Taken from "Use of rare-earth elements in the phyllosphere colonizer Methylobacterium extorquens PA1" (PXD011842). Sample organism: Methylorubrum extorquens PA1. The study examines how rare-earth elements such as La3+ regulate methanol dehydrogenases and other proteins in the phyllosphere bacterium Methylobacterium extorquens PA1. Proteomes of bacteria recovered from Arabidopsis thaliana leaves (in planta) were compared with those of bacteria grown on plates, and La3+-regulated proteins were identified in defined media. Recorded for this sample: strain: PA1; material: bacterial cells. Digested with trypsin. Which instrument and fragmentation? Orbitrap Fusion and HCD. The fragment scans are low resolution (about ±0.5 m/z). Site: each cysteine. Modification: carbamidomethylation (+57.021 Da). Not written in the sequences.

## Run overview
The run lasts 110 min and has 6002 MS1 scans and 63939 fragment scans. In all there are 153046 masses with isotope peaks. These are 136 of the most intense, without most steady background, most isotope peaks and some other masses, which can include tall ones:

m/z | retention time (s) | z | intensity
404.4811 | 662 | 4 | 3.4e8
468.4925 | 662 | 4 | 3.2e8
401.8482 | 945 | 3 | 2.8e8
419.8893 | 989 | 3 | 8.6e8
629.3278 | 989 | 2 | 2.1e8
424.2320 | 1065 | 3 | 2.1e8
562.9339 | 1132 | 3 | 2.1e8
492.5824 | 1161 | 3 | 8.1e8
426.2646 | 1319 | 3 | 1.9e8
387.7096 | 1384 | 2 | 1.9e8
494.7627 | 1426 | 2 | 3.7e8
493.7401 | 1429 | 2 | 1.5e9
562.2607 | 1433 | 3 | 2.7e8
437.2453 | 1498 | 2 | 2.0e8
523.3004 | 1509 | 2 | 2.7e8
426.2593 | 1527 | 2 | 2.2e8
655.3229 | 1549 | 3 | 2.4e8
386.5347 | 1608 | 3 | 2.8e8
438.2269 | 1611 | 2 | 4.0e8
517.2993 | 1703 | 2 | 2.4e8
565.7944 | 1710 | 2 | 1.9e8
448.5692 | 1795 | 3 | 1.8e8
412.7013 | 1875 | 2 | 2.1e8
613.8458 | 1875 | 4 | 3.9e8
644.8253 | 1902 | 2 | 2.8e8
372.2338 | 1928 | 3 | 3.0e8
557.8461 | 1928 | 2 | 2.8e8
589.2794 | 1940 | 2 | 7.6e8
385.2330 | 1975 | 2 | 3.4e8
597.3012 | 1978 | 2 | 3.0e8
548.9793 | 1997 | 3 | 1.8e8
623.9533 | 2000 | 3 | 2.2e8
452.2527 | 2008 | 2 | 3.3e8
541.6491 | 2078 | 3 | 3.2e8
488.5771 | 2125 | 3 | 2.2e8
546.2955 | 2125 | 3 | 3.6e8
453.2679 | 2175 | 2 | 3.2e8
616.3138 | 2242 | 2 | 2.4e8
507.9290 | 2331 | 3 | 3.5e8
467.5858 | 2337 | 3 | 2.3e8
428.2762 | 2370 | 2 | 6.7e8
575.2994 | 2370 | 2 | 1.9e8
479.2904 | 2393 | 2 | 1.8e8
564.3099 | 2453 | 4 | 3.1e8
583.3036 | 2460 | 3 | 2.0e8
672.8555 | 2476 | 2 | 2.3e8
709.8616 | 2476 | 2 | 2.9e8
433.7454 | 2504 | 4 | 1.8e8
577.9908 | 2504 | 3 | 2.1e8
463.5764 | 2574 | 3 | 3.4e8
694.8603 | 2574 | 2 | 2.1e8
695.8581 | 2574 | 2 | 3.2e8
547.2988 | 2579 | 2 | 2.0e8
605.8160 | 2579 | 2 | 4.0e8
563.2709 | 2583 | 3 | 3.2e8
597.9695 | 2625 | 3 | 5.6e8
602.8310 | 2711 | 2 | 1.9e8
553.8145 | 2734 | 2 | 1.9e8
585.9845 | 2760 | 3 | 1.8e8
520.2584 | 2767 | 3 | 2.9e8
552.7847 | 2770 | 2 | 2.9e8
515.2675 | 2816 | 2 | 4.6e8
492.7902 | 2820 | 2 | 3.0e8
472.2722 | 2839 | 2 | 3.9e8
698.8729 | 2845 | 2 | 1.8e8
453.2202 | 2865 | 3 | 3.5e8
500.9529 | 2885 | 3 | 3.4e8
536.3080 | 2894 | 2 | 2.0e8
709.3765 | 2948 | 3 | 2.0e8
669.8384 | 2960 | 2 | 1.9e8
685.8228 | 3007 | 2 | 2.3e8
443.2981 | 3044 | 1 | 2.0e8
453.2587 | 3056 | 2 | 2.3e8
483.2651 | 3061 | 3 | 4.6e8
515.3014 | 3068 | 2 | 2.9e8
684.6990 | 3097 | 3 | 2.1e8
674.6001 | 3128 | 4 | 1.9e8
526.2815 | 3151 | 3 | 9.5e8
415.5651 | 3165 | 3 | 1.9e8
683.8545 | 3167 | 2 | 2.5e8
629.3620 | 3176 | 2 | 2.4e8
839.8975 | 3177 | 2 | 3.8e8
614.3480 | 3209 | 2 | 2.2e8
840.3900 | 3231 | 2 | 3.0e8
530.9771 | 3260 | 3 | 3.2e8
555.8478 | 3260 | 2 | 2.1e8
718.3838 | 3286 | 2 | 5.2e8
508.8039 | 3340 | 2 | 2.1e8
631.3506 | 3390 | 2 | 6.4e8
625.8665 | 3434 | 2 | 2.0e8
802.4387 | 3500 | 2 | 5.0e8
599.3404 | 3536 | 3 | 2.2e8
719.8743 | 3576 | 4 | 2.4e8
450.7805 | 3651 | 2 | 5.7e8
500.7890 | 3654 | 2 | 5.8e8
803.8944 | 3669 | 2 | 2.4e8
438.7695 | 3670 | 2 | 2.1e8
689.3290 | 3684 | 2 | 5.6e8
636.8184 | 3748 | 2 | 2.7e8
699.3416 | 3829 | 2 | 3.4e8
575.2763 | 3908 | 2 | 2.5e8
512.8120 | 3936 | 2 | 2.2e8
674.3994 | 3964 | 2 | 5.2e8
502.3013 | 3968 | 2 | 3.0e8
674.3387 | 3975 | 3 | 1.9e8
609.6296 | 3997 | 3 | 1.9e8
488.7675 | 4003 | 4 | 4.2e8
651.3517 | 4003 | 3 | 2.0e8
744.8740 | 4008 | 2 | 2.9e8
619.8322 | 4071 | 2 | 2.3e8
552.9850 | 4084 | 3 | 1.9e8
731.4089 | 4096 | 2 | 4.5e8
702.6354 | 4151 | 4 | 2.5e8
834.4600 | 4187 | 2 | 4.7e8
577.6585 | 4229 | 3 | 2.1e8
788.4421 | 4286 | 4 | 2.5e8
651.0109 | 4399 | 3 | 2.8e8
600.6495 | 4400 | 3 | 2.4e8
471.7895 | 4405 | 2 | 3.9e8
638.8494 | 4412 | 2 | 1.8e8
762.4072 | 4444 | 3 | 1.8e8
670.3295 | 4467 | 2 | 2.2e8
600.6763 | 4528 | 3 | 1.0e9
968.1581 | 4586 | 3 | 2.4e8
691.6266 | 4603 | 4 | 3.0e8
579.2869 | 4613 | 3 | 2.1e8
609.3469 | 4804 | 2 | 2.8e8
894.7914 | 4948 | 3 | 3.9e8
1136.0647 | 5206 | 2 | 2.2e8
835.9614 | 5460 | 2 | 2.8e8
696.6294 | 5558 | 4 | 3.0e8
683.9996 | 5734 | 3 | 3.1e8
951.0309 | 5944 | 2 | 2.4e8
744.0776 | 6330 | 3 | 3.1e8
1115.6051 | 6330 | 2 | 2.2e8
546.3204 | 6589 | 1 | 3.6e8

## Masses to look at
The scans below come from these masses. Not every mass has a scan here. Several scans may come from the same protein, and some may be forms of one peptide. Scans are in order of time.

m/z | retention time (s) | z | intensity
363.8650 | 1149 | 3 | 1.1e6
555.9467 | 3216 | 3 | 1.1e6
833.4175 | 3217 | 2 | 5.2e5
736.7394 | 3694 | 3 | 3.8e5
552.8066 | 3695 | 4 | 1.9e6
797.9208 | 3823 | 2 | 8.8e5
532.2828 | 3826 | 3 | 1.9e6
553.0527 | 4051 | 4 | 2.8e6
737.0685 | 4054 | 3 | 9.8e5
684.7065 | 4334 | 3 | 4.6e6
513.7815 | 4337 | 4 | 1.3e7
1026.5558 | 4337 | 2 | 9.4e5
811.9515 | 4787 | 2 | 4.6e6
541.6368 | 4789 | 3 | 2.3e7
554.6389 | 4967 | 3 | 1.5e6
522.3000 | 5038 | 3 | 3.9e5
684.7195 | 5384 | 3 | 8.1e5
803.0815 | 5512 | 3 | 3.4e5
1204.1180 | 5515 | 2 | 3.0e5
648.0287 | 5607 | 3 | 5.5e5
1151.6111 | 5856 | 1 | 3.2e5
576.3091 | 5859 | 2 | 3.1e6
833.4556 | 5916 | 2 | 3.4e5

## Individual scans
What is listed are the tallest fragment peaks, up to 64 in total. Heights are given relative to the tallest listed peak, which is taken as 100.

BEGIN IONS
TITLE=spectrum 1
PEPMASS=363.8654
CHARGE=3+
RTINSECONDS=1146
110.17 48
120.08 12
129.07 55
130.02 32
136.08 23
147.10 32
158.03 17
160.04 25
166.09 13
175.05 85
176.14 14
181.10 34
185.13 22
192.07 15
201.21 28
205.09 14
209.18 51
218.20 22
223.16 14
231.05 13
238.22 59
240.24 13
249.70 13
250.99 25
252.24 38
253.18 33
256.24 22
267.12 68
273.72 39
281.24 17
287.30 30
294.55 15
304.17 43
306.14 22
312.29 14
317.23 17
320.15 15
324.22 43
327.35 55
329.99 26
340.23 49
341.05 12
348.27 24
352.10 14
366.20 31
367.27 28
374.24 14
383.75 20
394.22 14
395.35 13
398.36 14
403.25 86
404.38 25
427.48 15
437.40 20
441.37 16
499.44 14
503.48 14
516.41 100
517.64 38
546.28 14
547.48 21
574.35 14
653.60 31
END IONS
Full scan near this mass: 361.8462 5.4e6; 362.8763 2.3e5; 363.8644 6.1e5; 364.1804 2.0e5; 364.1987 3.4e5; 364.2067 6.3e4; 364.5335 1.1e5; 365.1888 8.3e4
Sequence: AHDLHLVER
Posterior probability: 0.99
Source protein: DUF938 domain-containing protein (KEC54_06385, A0AAX3WHZ4, Methylorubrum extorquens)
Ions assigned:
* 110.17 = imm H
* 175.05 = y1
* 181.10 = a2
* 209.18 = b2
* 304.17 = y2
* 306.14 = b3-18 or b8^3+
* 324.22 = b3
* 327.35 = y5^2+
* 383.75 = y6^2+
* 403.25 = y3
* 404.38 = y3 isotope
* 441.37 = y7^2+
* 516.41 = y4
* 574.35 = b5

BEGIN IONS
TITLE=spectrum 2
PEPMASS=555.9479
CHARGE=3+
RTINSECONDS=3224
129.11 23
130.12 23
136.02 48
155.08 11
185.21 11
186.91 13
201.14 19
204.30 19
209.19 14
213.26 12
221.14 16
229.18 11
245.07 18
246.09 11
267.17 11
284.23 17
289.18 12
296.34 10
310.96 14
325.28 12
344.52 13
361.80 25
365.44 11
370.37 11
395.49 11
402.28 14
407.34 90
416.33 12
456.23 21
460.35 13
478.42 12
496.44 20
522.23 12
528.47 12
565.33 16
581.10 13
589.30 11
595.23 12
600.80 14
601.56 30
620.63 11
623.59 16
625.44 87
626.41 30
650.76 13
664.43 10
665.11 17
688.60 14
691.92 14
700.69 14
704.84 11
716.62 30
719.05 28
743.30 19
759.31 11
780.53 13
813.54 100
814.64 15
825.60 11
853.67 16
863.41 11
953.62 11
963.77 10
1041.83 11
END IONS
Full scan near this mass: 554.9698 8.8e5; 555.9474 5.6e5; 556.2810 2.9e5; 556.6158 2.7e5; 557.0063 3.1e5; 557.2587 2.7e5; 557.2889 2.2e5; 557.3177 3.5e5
Sequence: HVTTGEPMPDALLER
Posterior probability: 0.99
Source protein: M3 family metallopeptidase (KEC54_01980, A0AAX3WI50, Methylorubrum extorquens)
Ions assigned:
* 361.80 = b7^2+
* 407.34 = y7^2+
* 478.42 = b5-18
* 496.44 = b5
* 601.56 = y5
* 625.44 = b6 or b12^2+
* 665.11 = y12^2+
* 716.62 = y6
* 813.54 = y7
* 814.64 = y7 isotope
* 1041.83 = y9

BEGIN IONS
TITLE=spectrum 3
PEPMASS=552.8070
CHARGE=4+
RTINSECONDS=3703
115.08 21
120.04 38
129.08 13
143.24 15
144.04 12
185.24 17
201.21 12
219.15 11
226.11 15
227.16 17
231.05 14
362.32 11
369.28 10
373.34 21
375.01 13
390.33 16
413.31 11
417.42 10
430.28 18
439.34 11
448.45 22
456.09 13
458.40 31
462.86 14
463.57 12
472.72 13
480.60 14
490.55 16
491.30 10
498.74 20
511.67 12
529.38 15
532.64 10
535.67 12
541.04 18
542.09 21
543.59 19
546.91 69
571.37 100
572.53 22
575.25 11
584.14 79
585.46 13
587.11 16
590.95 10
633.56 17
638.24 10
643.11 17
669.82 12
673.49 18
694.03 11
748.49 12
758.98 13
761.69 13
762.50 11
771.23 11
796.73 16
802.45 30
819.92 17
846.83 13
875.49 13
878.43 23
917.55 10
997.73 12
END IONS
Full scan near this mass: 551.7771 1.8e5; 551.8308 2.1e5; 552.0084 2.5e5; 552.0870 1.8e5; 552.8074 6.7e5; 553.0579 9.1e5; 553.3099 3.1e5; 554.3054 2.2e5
Sequence: RSTILPQFVGITFGVHNGHK
Posterior probability: 0.99
Source protein: Small ribosomal subunit protein uS19 (rpsS, A9W4Q5, Methylorubrum extorquens)
Ions assigned:
* 120.04 = imm F
* 129.08 = a1 or y1-18
* 226.11 = b2-18
* 227.16 = b2-17
* 448.45 = y8^2+
* 458.40 = b4
* 546.91 = y15^3+
* 571.37 = b5
* 572.53 = b5 isotope
* 584.14 = y11^2+
* 633.56 = y12^2+
* 748.49 = y7
* 771.23 = y14^2+
* 878.43 = y8-17

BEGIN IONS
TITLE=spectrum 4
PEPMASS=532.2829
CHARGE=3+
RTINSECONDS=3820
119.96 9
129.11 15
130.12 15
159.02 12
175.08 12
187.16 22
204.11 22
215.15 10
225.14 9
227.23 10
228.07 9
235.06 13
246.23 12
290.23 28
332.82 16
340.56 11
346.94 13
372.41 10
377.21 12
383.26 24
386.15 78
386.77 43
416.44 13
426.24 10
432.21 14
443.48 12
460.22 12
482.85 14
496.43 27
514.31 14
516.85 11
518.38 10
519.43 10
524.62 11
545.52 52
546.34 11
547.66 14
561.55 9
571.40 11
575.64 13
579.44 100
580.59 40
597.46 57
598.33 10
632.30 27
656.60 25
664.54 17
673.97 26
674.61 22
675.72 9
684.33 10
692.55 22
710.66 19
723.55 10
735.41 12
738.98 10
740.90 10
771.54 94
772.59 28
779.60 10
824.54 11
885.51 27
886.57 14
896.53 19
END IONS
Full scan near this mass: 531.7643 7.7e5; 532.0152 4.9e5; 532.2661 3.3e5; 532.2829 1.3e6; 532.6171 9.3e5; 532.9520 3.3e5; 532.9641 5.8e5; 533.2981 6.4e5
Sequence: HSSAITLNPELWAR
Posterior probability: 0.99
Source protein: M3 family metallopeptidase (KEC54_01980, A0AAX3WI50, Methylorubrum extorquens)
Ions assigned:
* 175.08 = y1
* 225.14 = b2
* 246.23 = y2
* 383.26 = b4
* 432.21 = y3
* 443.48 = y7^2+
* 496.43 = b5
* 545.52 = y4
* 546.34 = y4 isotope
* 579.44 = b6-18
* 580.59 = b6-18 isotope
* 597.46 = b6
* 598.33 = b6 isotope
* 674.61 = y5
* 710.66 = b7
* 771.54 = y6
* 772.59 = y6 isotope
* 824.54 = b8
* 885.51 = y7
* 886.57 = y7 isotope

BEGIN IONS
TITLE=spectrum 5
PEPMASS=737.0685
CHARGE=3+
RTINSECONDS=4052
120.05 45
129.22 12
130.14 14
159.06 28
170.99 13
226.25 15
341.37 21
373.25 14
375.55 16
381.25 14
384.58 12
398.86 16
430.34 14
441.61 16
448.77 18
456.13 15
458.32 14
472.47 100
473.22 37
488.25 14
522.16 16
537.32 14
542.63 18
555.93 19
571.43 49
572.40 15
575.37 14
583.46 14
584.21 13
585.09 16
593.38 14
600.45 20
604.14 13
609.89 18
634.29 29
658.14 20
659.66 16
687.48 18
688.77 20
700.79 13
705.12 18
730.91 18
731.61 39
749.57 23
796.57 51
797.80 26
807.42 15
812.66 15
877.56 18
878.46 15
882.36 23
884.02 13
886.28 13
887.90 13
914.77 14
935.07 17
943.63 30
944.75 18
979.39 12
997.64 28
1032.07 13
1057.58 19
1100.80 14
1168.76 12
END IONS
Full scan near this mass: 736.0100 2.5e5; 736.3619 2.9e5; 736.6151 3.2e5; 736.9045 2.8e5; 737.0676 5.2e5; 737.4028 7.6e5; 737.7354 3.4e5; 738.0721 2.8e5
Sequence: RSTILPQFVGITFGVHN[Deamidated]GHK
Posterior probability: 0.98
Source protein: Small ribosomal subunit protein uS19 (rpsS, A9W4Q5, Methylorubrum extorquens)
Ions assigned:
* 120.05 = imm F
* 129.22 = a1 or y1-18
* 226.25 = b2-18
* 341.37 = y3
* 398.86 = b7^2+
* 430.34 = a4
* 458.32 = b4
* 522.16 = b9^2+
* 555.93 = y10^2+
* 571.43 = b5
* 572.40 = b5 isotope
* 575.37 = y5-18 or y11-18^2+
* 593.38 = y5
* 634.29 = y12^2+
* 749.57 = y7
* 796.57 = b7
* 877.56 = b16^2+
* 935.07 = b17^2+
* 943.63 = b8
* 944.75 = b8 isotope
* 997.64 = y9
* 1032.07 = b19^2+

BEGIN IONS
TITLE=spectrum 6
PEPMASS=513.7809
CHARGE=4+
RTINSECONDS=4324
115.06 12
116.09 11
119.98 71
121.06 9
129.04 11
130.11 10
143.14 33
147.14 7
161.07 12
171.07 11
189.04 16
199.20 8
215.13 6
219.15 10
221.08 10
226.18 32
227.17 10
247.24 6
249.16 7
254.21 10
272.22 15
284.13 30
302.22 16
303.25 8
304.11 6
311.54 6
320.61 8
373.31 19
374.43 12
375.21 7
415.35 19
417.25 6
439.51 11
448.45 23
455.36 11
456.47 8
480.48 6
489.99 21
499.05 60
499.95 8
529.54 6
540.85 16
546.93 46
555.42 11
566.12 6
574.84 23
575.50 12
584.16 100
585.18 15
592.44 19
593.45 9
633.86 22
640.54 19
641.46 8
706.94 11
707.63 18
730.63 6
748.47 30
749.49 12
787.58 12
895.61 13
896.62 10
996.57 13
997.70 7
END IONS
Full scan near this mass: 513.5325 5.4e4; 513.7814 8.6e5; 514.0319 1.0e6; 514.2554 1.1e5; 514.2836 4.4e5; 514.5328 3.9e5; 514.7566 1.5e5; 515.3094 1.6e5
Against scan 3, the neutral mass is about 156.10 Da lighter. Shared peaks include that scan's y7, y8^2+, y11^2+ and y15^3+. Moved by the same mass, divided by the ion's charge: scan 3's b4 to 302.22 (b3 here), b5 to 415.35 (b4 here), y12^2+ to 555.42 (y10^2+ here).
Sequence: STILPQFVGITFGVHNGHK
Posterior probability: 0.99
Source protein: Small ribosomal subunit protein uS19 (rpsS, A9W4Q5, Methylorubrum extorquens)
Ions assigned:
* 119.98 = imm F
* 147.14 = y1
* 161.07 = a2
* 171.07 = b2-18 or y3^2+
* 189.04 = b2
* 284.13 = y2
* 302.22 = b3
* 415.35 = b4
* 448.45 = y8^2+
* 455.36 = y4
* 489.99 = y9-18^2+
* 499.05 = y9^2+
* 546.93 = y15^3+
* 555.42 = y10^2+
* 584.16 = y11^2+
* 592.44 = y5
* 593.45 = y5 isotope
* 640.54 = b6
* 641.46 = b6 isotope
* 706.94 = y13^2+
* 748.47 = y7
* 749.49 = y7 isotope
* 787.58 = b7
* 895.61 = y8
* 996.57 = y9
* 997.70 = y9 isotope

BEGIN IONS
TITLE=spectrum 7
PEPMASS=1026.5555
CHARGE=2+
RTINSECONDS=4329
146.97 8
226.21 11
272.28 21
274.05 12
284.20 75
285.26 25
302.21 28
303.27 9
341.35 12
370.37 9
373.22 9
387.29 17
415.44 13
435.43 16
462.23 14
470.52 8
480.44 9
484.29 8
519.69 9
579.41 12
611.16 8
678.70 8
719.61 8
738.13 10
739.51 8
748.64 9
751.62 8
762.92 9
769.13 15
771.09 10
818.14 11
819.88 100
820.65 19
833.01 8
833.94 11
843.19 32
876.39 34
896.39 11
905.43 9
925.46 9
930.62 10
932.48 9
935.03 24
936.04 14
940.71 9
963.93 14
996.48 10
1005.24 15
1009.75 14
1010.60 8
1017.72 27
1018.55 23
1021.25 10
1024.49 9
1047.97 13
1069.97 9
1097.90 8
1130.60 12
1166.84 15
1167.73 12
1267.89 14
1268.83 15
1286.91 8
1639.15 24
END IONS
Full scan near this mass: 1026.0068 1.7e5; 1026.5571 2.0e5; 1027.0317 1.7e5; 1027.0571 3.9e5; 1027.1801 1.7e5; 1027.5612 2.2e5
The same neutral mass as scan 6, at another charge and at about the same time. Recurring here: scan 6's b3, b4, y1, y2, y7 and y9.
Sequence: STILPQFVGITFGVHNGHK
Posterior probability: 0.99
Source protein: Small ribosomal subunit protein uS19 (rpsS, A9W4Q5, Methylorubrum extorquens)
Ions assigned:
* 146.97 = y1
* 284.20 = y2
* 302.21 = b3
* 341.35 = y3
* 387.29 = a4
* 415.44 = b4
* 484.29 = a5
* 748.64 = y7
* 771.09 = y14^2+
* 819.88 = y15^2+
* 876.39 = y16^2+
* 925.46 = b9-18
* 996.48 = y9
* 1017.72 = parent-18^2+
* 1166.84 = y11
* 1167.73 = y11 isotope
* 1286.91 = b12-18

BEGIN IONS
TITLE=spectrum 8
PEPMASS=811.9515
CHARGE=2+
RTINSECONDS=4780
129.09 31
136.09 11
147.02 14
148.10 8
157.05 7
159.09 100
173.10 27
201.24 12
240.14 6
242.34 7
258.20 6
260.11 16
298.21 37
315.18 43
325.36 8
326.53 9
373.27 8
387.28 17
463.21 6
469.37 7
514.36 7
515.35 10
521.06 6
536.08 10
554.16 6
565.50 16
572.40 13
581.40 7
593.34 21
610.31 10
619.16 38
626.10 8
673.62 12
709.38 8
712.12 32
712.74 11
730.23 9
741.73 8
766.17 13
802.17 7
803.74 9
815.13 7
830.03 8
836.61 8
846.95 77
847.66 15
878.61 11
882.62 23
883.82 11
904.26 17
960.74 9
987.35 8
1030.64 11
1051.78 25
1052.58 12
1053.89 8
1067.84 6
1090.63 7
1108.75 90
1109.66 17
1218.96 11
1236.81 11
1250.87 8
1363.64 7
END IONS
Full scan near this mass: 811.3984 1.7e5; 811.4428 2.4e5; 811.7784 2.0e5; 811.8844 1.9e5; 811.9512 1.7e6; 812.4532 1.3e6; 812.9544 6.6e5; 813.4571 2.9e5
Sequence: SLWKGPFVDGYLLK
Posterior probability: 0.99
Source protein: Small ribosomal subunit protein uS19 (rpsS, A9W4Q5, Methylorubrum extorquens)
Ions assigned:
* 129.09 = y1-18
* 136.09 = imm Y
* 147.02 = y1
* 159.09 = imm W
* 173.10 = a2
* 201.24 = b2
* 242.34 = y2-18
* 260.11 = y2
* 373.27 = y3
* 387.28 = b3
* 515.35 = b4
* 572.40 = b5
* 593.34 = y5
* 619.16 = y11^2+
* 626.10 = b11^2+
* 712.12 = y12^2+
* 1030.64 = b9
* 1051.78 = y9
* 1052.58 = y9 isotope
* 1090.63 = y10-18
* 1108.75 = y10
* 1109.66 = y10 isotope
* 1236.81 = y11
* 1250.87 = b11
* 1363.64 = b12

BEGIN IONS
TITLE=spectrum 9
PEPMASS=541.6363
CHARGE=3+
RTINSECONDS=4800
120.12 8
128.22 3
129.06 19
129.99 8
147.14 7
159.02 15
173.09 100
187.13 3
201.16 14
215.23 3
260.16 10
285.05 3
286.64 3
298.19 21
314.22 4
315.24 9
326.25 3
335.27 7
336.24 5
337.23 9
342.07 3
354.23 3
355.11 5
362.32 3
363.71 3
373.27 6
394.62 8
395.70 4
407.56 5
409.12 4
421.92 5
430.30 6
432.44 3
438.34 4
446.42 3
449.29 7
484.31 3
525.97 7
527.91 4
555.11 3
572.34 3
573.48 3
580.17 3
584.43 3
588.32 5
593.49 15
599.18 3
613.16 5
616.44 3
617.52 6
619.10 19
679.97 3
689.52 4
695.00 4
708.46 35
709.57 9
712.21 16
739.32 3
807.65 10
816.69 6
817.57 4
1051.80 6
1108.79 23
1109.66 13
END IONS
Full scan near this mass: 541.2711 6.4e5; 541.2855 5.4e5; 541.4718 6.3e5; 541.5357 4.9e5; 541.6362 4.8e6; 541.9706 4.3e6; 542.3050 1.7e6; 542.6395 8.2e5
The same neutral mass as scan 8, at another charge and at about the same time. Recurring here: that scan's y1, y2, y3, y5, y9, y10, y11^2+ and y12^2+.
Sequence: SLWKGPFVDGYLLK
Posterior probability: 0.99
Source protein: Small ribosomal subunit protein uS19 (rpsS, A9W4Q5, Methylorubrum extorquens)
Ions assigned:
* 120.12 = imm F
* 129.06 = y1-18
* 147.14 = y1
* 159.02 = imm W
* 173.09 = a2
* 201.16 = b2
* 260.16 = y2
* 373.27 = y3
* 572.34 = b5
* 593.49 = y5
* 619.10 = y11^2+
* 708.46 = y6
* 709.57 = y6 isotope
* 712.21 = y12^2+
* 807.65 = y7
* 816.69 = b7
* 1051.80 = y9
* 1108.79 = y10
* 1109.66 = y10 isotope

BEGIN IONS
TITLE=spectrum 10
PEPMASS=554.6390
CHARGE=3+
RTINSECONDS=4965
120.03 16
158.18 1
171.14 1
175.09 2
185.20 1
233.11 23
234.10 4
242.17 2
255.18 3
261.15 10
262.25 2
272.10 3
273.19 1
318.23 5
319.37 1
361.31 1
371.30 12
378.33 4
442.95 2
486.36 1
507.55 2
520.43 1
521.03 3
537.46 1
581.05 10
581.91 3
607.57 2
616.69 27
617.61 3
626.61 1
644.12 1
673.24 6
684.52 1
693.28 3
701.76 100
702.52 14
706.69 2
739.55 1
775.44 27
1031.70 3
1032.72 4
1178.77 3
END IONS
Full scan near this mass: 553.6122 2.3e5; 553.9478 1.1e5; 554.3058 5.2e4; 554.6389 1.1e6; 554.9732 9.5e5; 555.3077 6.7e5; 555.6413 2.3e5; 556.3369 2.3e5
Sequence: LFGLAFEELRDVPR
Posterior probability: 0.99
Source protein: M3 family metallopeptidase (KEC54_01980, A0AAX3WI50, Methylorubrum extorquens)
Ions assigned:
* 120.03 = imm F
* 175.09 = y1
* 233.11 = a2
* 255.18 = y2-17
* 261.15 = b2
* 272.10 = y2
* 318.23 = b3
* 371.30 = y3
* 378.33 = y6^2+
* 442.95 = y7^2+
* 581.05 = y9^2+
* 616.69 = y10^2+
* 673.24 = y11^2+
* 701.76 = y12^2+

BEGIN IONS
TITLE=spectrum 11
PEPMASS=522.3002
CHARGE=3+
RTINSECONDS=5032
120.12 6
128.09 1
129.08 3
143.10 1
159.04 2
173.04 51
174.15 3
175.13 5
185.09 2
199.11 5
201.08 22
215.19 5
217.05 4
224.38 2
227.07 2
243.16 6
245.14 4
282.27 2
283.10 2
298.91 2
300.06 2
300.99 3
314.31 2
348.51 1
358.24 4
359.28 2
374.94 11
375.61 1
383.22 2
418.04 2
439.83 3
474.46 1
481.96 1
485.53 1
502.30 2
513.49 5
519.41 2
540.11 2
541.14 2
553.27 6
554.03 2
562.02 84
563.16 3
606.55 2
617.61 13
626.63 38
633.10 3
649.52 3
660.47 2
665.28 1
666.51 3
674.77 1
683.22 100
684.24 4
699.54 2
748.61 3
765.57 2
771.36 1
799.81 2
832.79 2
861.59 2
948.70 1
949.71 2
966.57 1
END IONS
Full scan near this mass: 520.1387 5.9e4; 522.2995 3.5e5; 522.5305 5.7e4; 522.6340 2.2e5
Sequence: SLIEPFLVFSTRR
Posterior probability: 0.99
Source protein: M3 family metallopeptidase (KEC54_01980, A0AAX3WI50, Methylorubrum extorquens)
Ions assigned:
* 120.12 = imm F
* 173.04 = a2
* 175.13 = y1
* 201.08 = b2
* 314.31 = b3
* 374.94 = y9^3+ or y6-17^2+
* 439.83 = y7^2+
* 513.49 = y8^2+
* 562.02 = y9^2+
* 617.61 = y10-18^2+ or b11^2+
* 626.63 = y10^2+
* 666.51 = y5
* 683.22 = y11^2+
* 765.57 = y6

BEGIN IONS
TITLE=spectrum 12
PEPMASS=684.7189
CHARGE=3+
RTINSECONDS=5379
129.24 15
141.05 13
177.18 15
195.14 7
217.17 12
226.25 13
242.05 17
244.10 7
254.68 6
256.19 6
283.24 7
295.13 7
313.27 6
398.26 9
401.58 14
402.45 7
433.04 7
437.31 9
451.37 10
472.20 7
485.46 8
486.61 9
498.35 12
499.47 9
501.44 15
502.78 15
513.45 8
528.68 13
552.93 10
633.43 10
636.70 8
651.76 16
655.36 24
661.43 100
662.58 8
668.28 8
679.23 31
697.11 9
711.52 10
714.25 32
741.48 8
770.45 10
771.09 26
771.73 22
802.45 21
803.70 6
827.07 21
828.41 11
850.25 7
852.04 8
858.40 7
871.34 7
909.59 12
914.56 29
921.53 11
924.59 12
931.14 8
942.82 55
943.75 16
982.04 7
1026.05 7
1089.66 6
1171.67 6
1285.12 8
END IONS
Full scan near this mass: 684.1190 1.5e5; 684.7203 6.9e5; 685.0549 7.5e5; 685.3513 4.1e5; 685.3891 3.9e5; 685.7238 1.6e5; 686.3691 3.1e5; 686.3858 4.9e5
Sequence: APGSSLLAALAAVKEGDGVLGR
Posterior probability: 0.99
Source protein: Cytoplasmic chaperone TorD (TK0001_6074, A0A2N9AZ90, Methylorubrum extorquens)
Ions assigned:
* 141.05 = a2
* 226.25 = b3
* 295.13 = b4-18
* 313.27 = b4
* 485.46 = a6
* 501.44 = y5
* 513.45 = b6
* 552.93 = b13-18^2+
* 655.36 = y7-18 or y21-18^3+
* 661.43 = y21^3+
* 714.25 = y15^2+
* 770.45 = y16^2+
* 802.45 = y8
* 827.07 = y17^2+
* 942.82 = y20^2+
* 1171.67 = y12

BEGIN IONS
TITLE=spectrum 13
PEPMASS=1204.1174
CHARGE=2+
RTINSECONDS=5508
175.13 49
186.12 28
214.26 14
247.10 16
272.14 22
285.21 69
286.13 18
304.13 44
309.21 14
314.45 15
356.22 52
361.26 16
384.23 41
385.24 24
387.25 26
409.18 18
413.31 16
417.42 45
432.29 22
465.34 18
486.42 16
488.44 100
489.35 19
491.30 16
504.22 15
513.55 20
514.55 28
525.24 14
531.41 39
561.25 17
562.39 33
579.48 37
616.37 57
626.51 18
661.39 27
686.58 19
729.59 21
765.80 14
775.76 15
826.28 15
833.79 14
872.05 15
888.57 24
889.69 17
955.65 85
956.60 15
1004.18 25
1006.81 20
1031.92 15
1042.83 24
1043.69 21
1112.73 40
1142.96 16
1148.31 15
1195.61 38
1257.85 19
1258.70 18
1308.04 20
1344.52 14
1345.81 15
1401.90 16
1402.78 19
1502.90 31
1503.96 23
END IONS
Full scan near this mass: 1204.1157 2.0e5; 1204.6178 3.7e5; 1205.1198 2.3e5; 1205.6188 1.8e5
Sequence: VANVFFNLTGSNTSPELQAIER
Posterior probability: 0.99
Source protein: M3 family metallopeptidase (KEC54_01980, A0AAX3WI50, Methylorubrum extorquens)
Ions assigned:
* 175.13 = y1
* 285.21 = b3
* 304.13 = y2
* 384.23 = b4
* 417.42 = y3
* 488.44 = y4
* 489.35 = y4 isotope
* 514.55 = b5-17
* 531.41 = b5
* 616.37 = y5
* 661.39 = b6-17
* 729.59 = y6
* 888.57 = b8-17
* 889.69 = b8-17 isotope
* 955.65 = y8
* 956.60 = y8 isotope
* 1006.81 = b9
* 1042.83 = y9
* 1257.85 = y11
* 1258.70 = y11 isotope
* 1401.90 = y13
* 1502.90 = y14
* 1503.96 = y14 isotope

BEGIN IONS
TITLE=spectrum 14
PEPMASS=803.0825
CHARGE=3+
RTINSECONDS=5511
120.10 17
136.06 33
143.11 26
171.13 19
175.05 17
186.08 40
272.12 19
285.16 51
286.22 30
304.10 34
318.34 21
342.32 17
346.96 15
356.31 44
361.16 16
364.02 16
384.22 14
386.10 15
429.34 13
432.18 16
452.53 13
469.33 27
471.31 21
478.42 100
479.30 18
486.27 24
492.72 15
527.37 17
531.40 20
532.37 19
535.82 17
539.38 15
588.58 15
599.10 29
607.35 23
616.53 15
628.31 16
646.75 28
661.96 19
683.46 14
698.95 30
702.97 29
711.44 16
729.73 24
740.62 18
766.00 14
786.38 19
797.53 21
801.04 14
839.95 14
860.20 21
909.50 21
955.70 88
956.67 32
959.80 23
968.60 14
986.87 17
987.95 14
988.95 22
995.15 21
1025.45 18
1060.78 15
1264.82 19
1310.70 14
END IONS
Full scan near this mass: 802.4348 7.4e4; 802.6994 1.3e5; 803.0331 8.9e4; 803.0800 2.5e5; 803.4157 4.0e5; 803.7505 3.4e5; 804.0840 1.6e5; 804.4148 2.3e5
The same neutral mass as scan 13, in a different charge state and at about the same time. The peaks in common include that scan's b3, b4, b5, y1, y2, y5, y6 and y8.
Sequence: VANVFFNLTGSNTSPELQAIER
Posterior probability: 0.99
Source protein: M3 family metallopeptidase (KEC54_01980, A0AAX3WI50, Methylorubrum extorquens)
Ions assigned:
* 120.10 = imm F
* 143.11 = a2 or b3^2+
* 171.13 = b2
* 175.05 = y1
* 285.16 = b3
* 304.10 = y2
* 356.31 = a4
* 384.22 = b4
* 471.31 = y4-17
* 478.42 = y8^2+
* 531.40 = b5
* 616.53 = y5
* 683.46 = b13^2+
* 711.44 = y6-18
* 729.73 = y6
* 797.53 = parent-18^3+
* 839.95 = b16^2+
* 955.70 = y8
* 956.67 = y8 isotope
* 1264.82 = b12

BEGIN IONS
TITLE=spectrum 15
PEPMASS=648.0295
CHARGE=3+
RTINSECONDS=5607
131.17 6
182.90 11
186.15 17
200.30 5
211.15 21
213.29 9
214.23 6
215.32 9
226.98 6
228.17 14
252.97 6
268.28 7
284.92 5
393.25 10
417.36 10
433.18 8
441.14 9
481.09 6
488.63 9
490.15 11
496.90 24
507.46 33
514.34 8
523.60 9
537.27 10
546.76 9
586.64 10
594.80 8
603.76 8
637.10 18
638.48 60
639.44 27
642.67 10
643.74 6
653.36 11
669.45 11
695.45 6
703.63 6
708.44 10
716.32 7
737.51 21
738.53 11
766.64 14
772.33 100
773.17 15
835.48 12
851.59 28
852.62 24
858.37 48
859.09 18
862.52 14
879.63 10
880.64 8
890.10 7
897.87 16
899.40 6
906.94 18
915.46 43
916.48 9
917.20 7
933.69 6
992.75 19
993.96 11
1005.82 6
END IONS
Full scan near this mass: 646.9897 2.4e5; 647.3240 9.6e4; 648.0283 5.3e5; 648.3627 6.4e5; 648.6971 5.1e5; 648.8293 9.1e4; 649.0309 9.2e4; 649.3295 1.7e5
Sequence: LNGDIRPIIVNVMNFAR
Posterior probability: 0.99
Source protein: M3 family metallopeptidase (KEC54_01980, A0AAX3WI50, Methylorubrum extorquens)
Ions assigned:
* 200.30 = a2
* 268.28 = b3-17
* 393.25 = y3
* 496.90 = b9^2+
* 507.46 = y4
* 546.76 = b10^2+
* 603.76 = b11^2+
* 638.48 = y5
* 639.44 = y5 isotope
* 653.36 = b12^2+
* 669.45 = b6
* 737.51 = y6
* 738.53 = y6 isotope
* 766.64 = b7 or b14-18^2+
* 772.33 = y13^2+
* 851.59 = y7
* 858.37 = y15^2+
* 879.63 = b8
* 915.46 = y16^2+
* 933.69 = y8-17
* 992.75 = b9

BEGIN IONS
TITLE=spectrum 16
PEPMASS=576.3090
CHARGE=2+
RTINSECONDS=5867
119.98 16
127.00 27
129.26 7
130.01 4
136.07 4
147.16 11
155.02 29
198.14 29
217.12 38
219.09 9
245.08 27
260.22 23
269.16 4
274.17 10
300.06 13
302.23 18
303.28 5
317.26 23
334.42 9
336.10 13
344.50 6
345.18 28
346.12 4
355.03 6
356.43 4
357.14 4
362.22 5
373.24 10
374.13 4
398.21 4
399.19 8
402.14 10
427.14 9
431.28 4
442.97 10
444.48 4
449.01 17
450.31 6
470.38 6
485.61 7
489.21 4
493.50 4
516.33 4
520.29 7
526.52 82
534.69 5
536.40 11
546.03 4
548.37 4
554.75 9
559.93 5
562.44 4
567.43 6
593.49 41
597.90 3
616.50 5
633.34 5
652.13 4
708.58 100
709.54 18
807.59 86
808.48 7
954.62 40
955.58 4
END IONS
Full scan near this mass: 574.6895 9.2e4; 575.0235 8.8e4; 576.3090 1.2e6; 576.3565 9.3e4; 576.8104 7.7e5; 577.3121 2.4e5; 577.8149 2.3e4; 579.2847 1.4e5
Relative to scan 9, this peptide measures about 471.28 Da lighter. Recurring here: scan 9's y1, y2, y3, y5, y6 and y7. Shifted by that mass: that scan's b7 to 345.18 (b3 here).
Sequence: [Carbamyl]-GPFVDGYLLK
Posterior probability: 0.85
Source protein: Small ribosomal subunit protein uS19 (rpsS, A9W4Q5, Methylorubrum extorquens)
Ions assigned:
* 119.98 = imm F
* 136.07 = imm Y
* 147.16 = y1
* 198.14 = b2
* 260.22 = y2
* 317.26 = a3
* 345.18 = b3
* 373.24 = y3
* 526.52 = y9^2+
* 536.40 = y4
* 567.43 = parent-18^2+
* 593.49 = y5
* 708.58 = y6
* 709.54 = y6 isotope
* 807.59 = y7
* 808.48 = y7 isotope
* 954.62 = y8
* 955.58 = y8 isotope

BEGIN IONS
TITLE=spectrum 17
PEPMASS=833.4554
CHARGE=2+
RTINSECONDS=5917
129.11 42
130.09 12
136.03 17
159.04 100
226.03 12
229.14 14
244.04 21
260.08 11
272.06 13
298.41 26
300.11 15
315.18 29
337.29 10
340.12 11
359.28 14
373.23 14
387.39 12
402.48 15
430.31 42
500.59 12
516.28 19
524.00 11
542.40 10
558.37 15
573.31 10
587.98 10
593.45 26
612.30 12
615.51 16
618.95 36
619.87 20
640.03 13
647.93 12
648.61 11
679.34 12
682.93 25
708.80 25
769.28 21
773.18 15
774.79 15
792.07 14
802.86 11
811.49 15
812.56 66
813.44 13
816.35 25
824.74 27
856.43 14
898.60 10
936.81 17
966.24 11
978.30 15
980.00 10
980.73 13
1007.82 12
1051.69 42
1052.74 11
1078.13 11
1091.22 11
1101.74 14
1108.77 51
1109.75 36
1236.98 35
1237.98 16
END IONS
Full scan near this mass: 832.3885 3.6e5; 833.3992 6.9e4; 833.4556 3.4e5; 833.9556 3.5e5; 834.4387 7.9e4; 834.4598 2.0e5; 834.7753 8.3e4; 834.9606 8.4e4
Against scan 8, the neutral mass is about 43.01 Da heavier. Recurring here: scan 8's y3, y5, y9, y10, y11 and y11^2+. Shifted by that mass: scan 8's b2 to 244.04, b3 to 430.31, b4 to 558.37, b5 to 615.51.
Sequence: [Carbamyl]-SLWKGPFVDGYLLK
Posterior probability: 0.85
Source protein: Small ribosomal subunit protein uS19 (rpsS, A9W4Q5, Methylorubrum extorquens)
Ions assigned:
* 129.11 = y1-18
* 136.03 = imm Y
* 159.04 = imm W
* 244.04 = b2
* 373.23 = y3
* 402.48 = a3
* 430.31 = b3
* 558.37 = b4
* 593.45 = y5
* 615.51 = b5
* 618.95 = y11^2+
* 824.74 = parent-18^2+
* 1051.69 = y9
* 1052.74 = y9 isotope
* 1108.77 = y10
* 1109.75 = y10 isotope
* 1236.98 = y11
* 1237.98 = y11 isotope

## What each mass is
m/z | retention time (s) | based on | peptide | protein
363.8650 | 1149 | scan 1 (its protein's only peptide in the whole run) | AHDLHLVER | DUF938 domain-containing protein (A0AAX3WHZ4) (rests on one peptide)
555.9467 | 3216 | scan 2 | HVTTGEPMPDALLER | M3 family metallopeptidase (A0AAX3WI50)
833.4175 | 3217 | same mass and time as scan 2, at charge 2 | HVTTGEPMPDALLER | M3 family metallopeptidase (A0AAX3WI50)
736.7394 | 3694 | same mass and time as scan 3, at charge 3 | RSTILPQFVGITFGVHNGHK | rpsS
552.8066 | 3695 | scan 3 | RSTILPQFVGITFGVHNGHK | rpsS
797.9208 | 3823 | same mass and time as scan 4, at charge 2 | HSSAITLNPELWAR | M3 family metallopeptidase (A0AAX3WI50)
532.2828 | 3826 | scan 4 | HSSAITLNPELWAR | M3 family metallopeptidase (A0AAX3WI50)
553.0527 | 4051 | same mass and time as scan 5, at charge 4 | RSTILPQFVGITFGVHN[Deamidated]GHK | rpsS
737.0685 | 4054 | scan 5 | RSTILPQFVGITFGVHN[Deamidated]GHK | rpsS
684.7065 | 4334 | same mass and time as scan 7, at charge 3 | STILPQFVGITFGVHNGHK | rpsS
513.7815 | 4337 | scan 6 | STILPQFVGITFGVHNGHK | rpsS
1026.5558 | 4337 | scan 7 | STILPQFVGITFGVHNGHK | rpsS
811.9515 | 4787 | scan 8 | SLWKGPFVDGYLLK | rpsS
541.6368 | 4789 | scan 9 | SLWKGPFVDGYLLK | rpsS
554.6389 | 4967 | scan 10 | LFGLAFEELRDVPR | M3 family metallopeptidase (A0AAX3WI50)
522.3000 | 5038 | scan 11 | SLIEPFLVFSTRR | M3 family metallopeptidase (A0AAX3WI50)
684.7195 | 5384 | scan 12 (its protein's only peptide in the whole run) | APGSSLLAALAAVKEGDGVLGR | Cytoplasmic chaperone TorD (A0A2N9AZ90) (rests on one peptide)
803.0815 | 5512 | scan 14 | VANVFFNLTGSNTSPELQAIER | M3 family metallopeptidase (A0AAX3WI50)
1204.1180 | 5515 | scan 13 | VANVFFNLTGSNTSPELQAIER | M3 family metallopeptidase (A0AAX3WI50)
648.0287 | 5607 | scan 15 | LNGDIRPIIVNVMNFAR | M3 family metallopeptidase (A0AAX3WI50)
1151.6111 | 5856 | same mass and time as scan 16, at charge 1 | [Carbamyl]-GPFVDGYLLK | rpsS
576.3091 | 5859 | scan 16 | [Carbamyl]-GPFVDGYLLK | rpsS
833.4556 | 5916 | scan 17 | [Carbamyl]-SLWKGPFVDGYLLK | rpsS

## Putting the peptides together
- Scans 2, 4, 10, 11, 13, 14 and 15: 6 peptides of M3 family metallopeptidase (KEC54_01980, A0AAX3WI50, Methylorubrum extorquens). These scans cover residues 91-112, 121-134, 241-253, 393-406, 452-468 and 538-552 of its 699 residues.
- Scans 3, 5, 6, 7, 8, 9, 16 and 17: 4 peptides of Small ribosomal subunit protein uS19 (rpsS, A9W4Q5, Methylorubrum extorquens). These scans cover residues 4-17 and 37-56 of its 92 residues.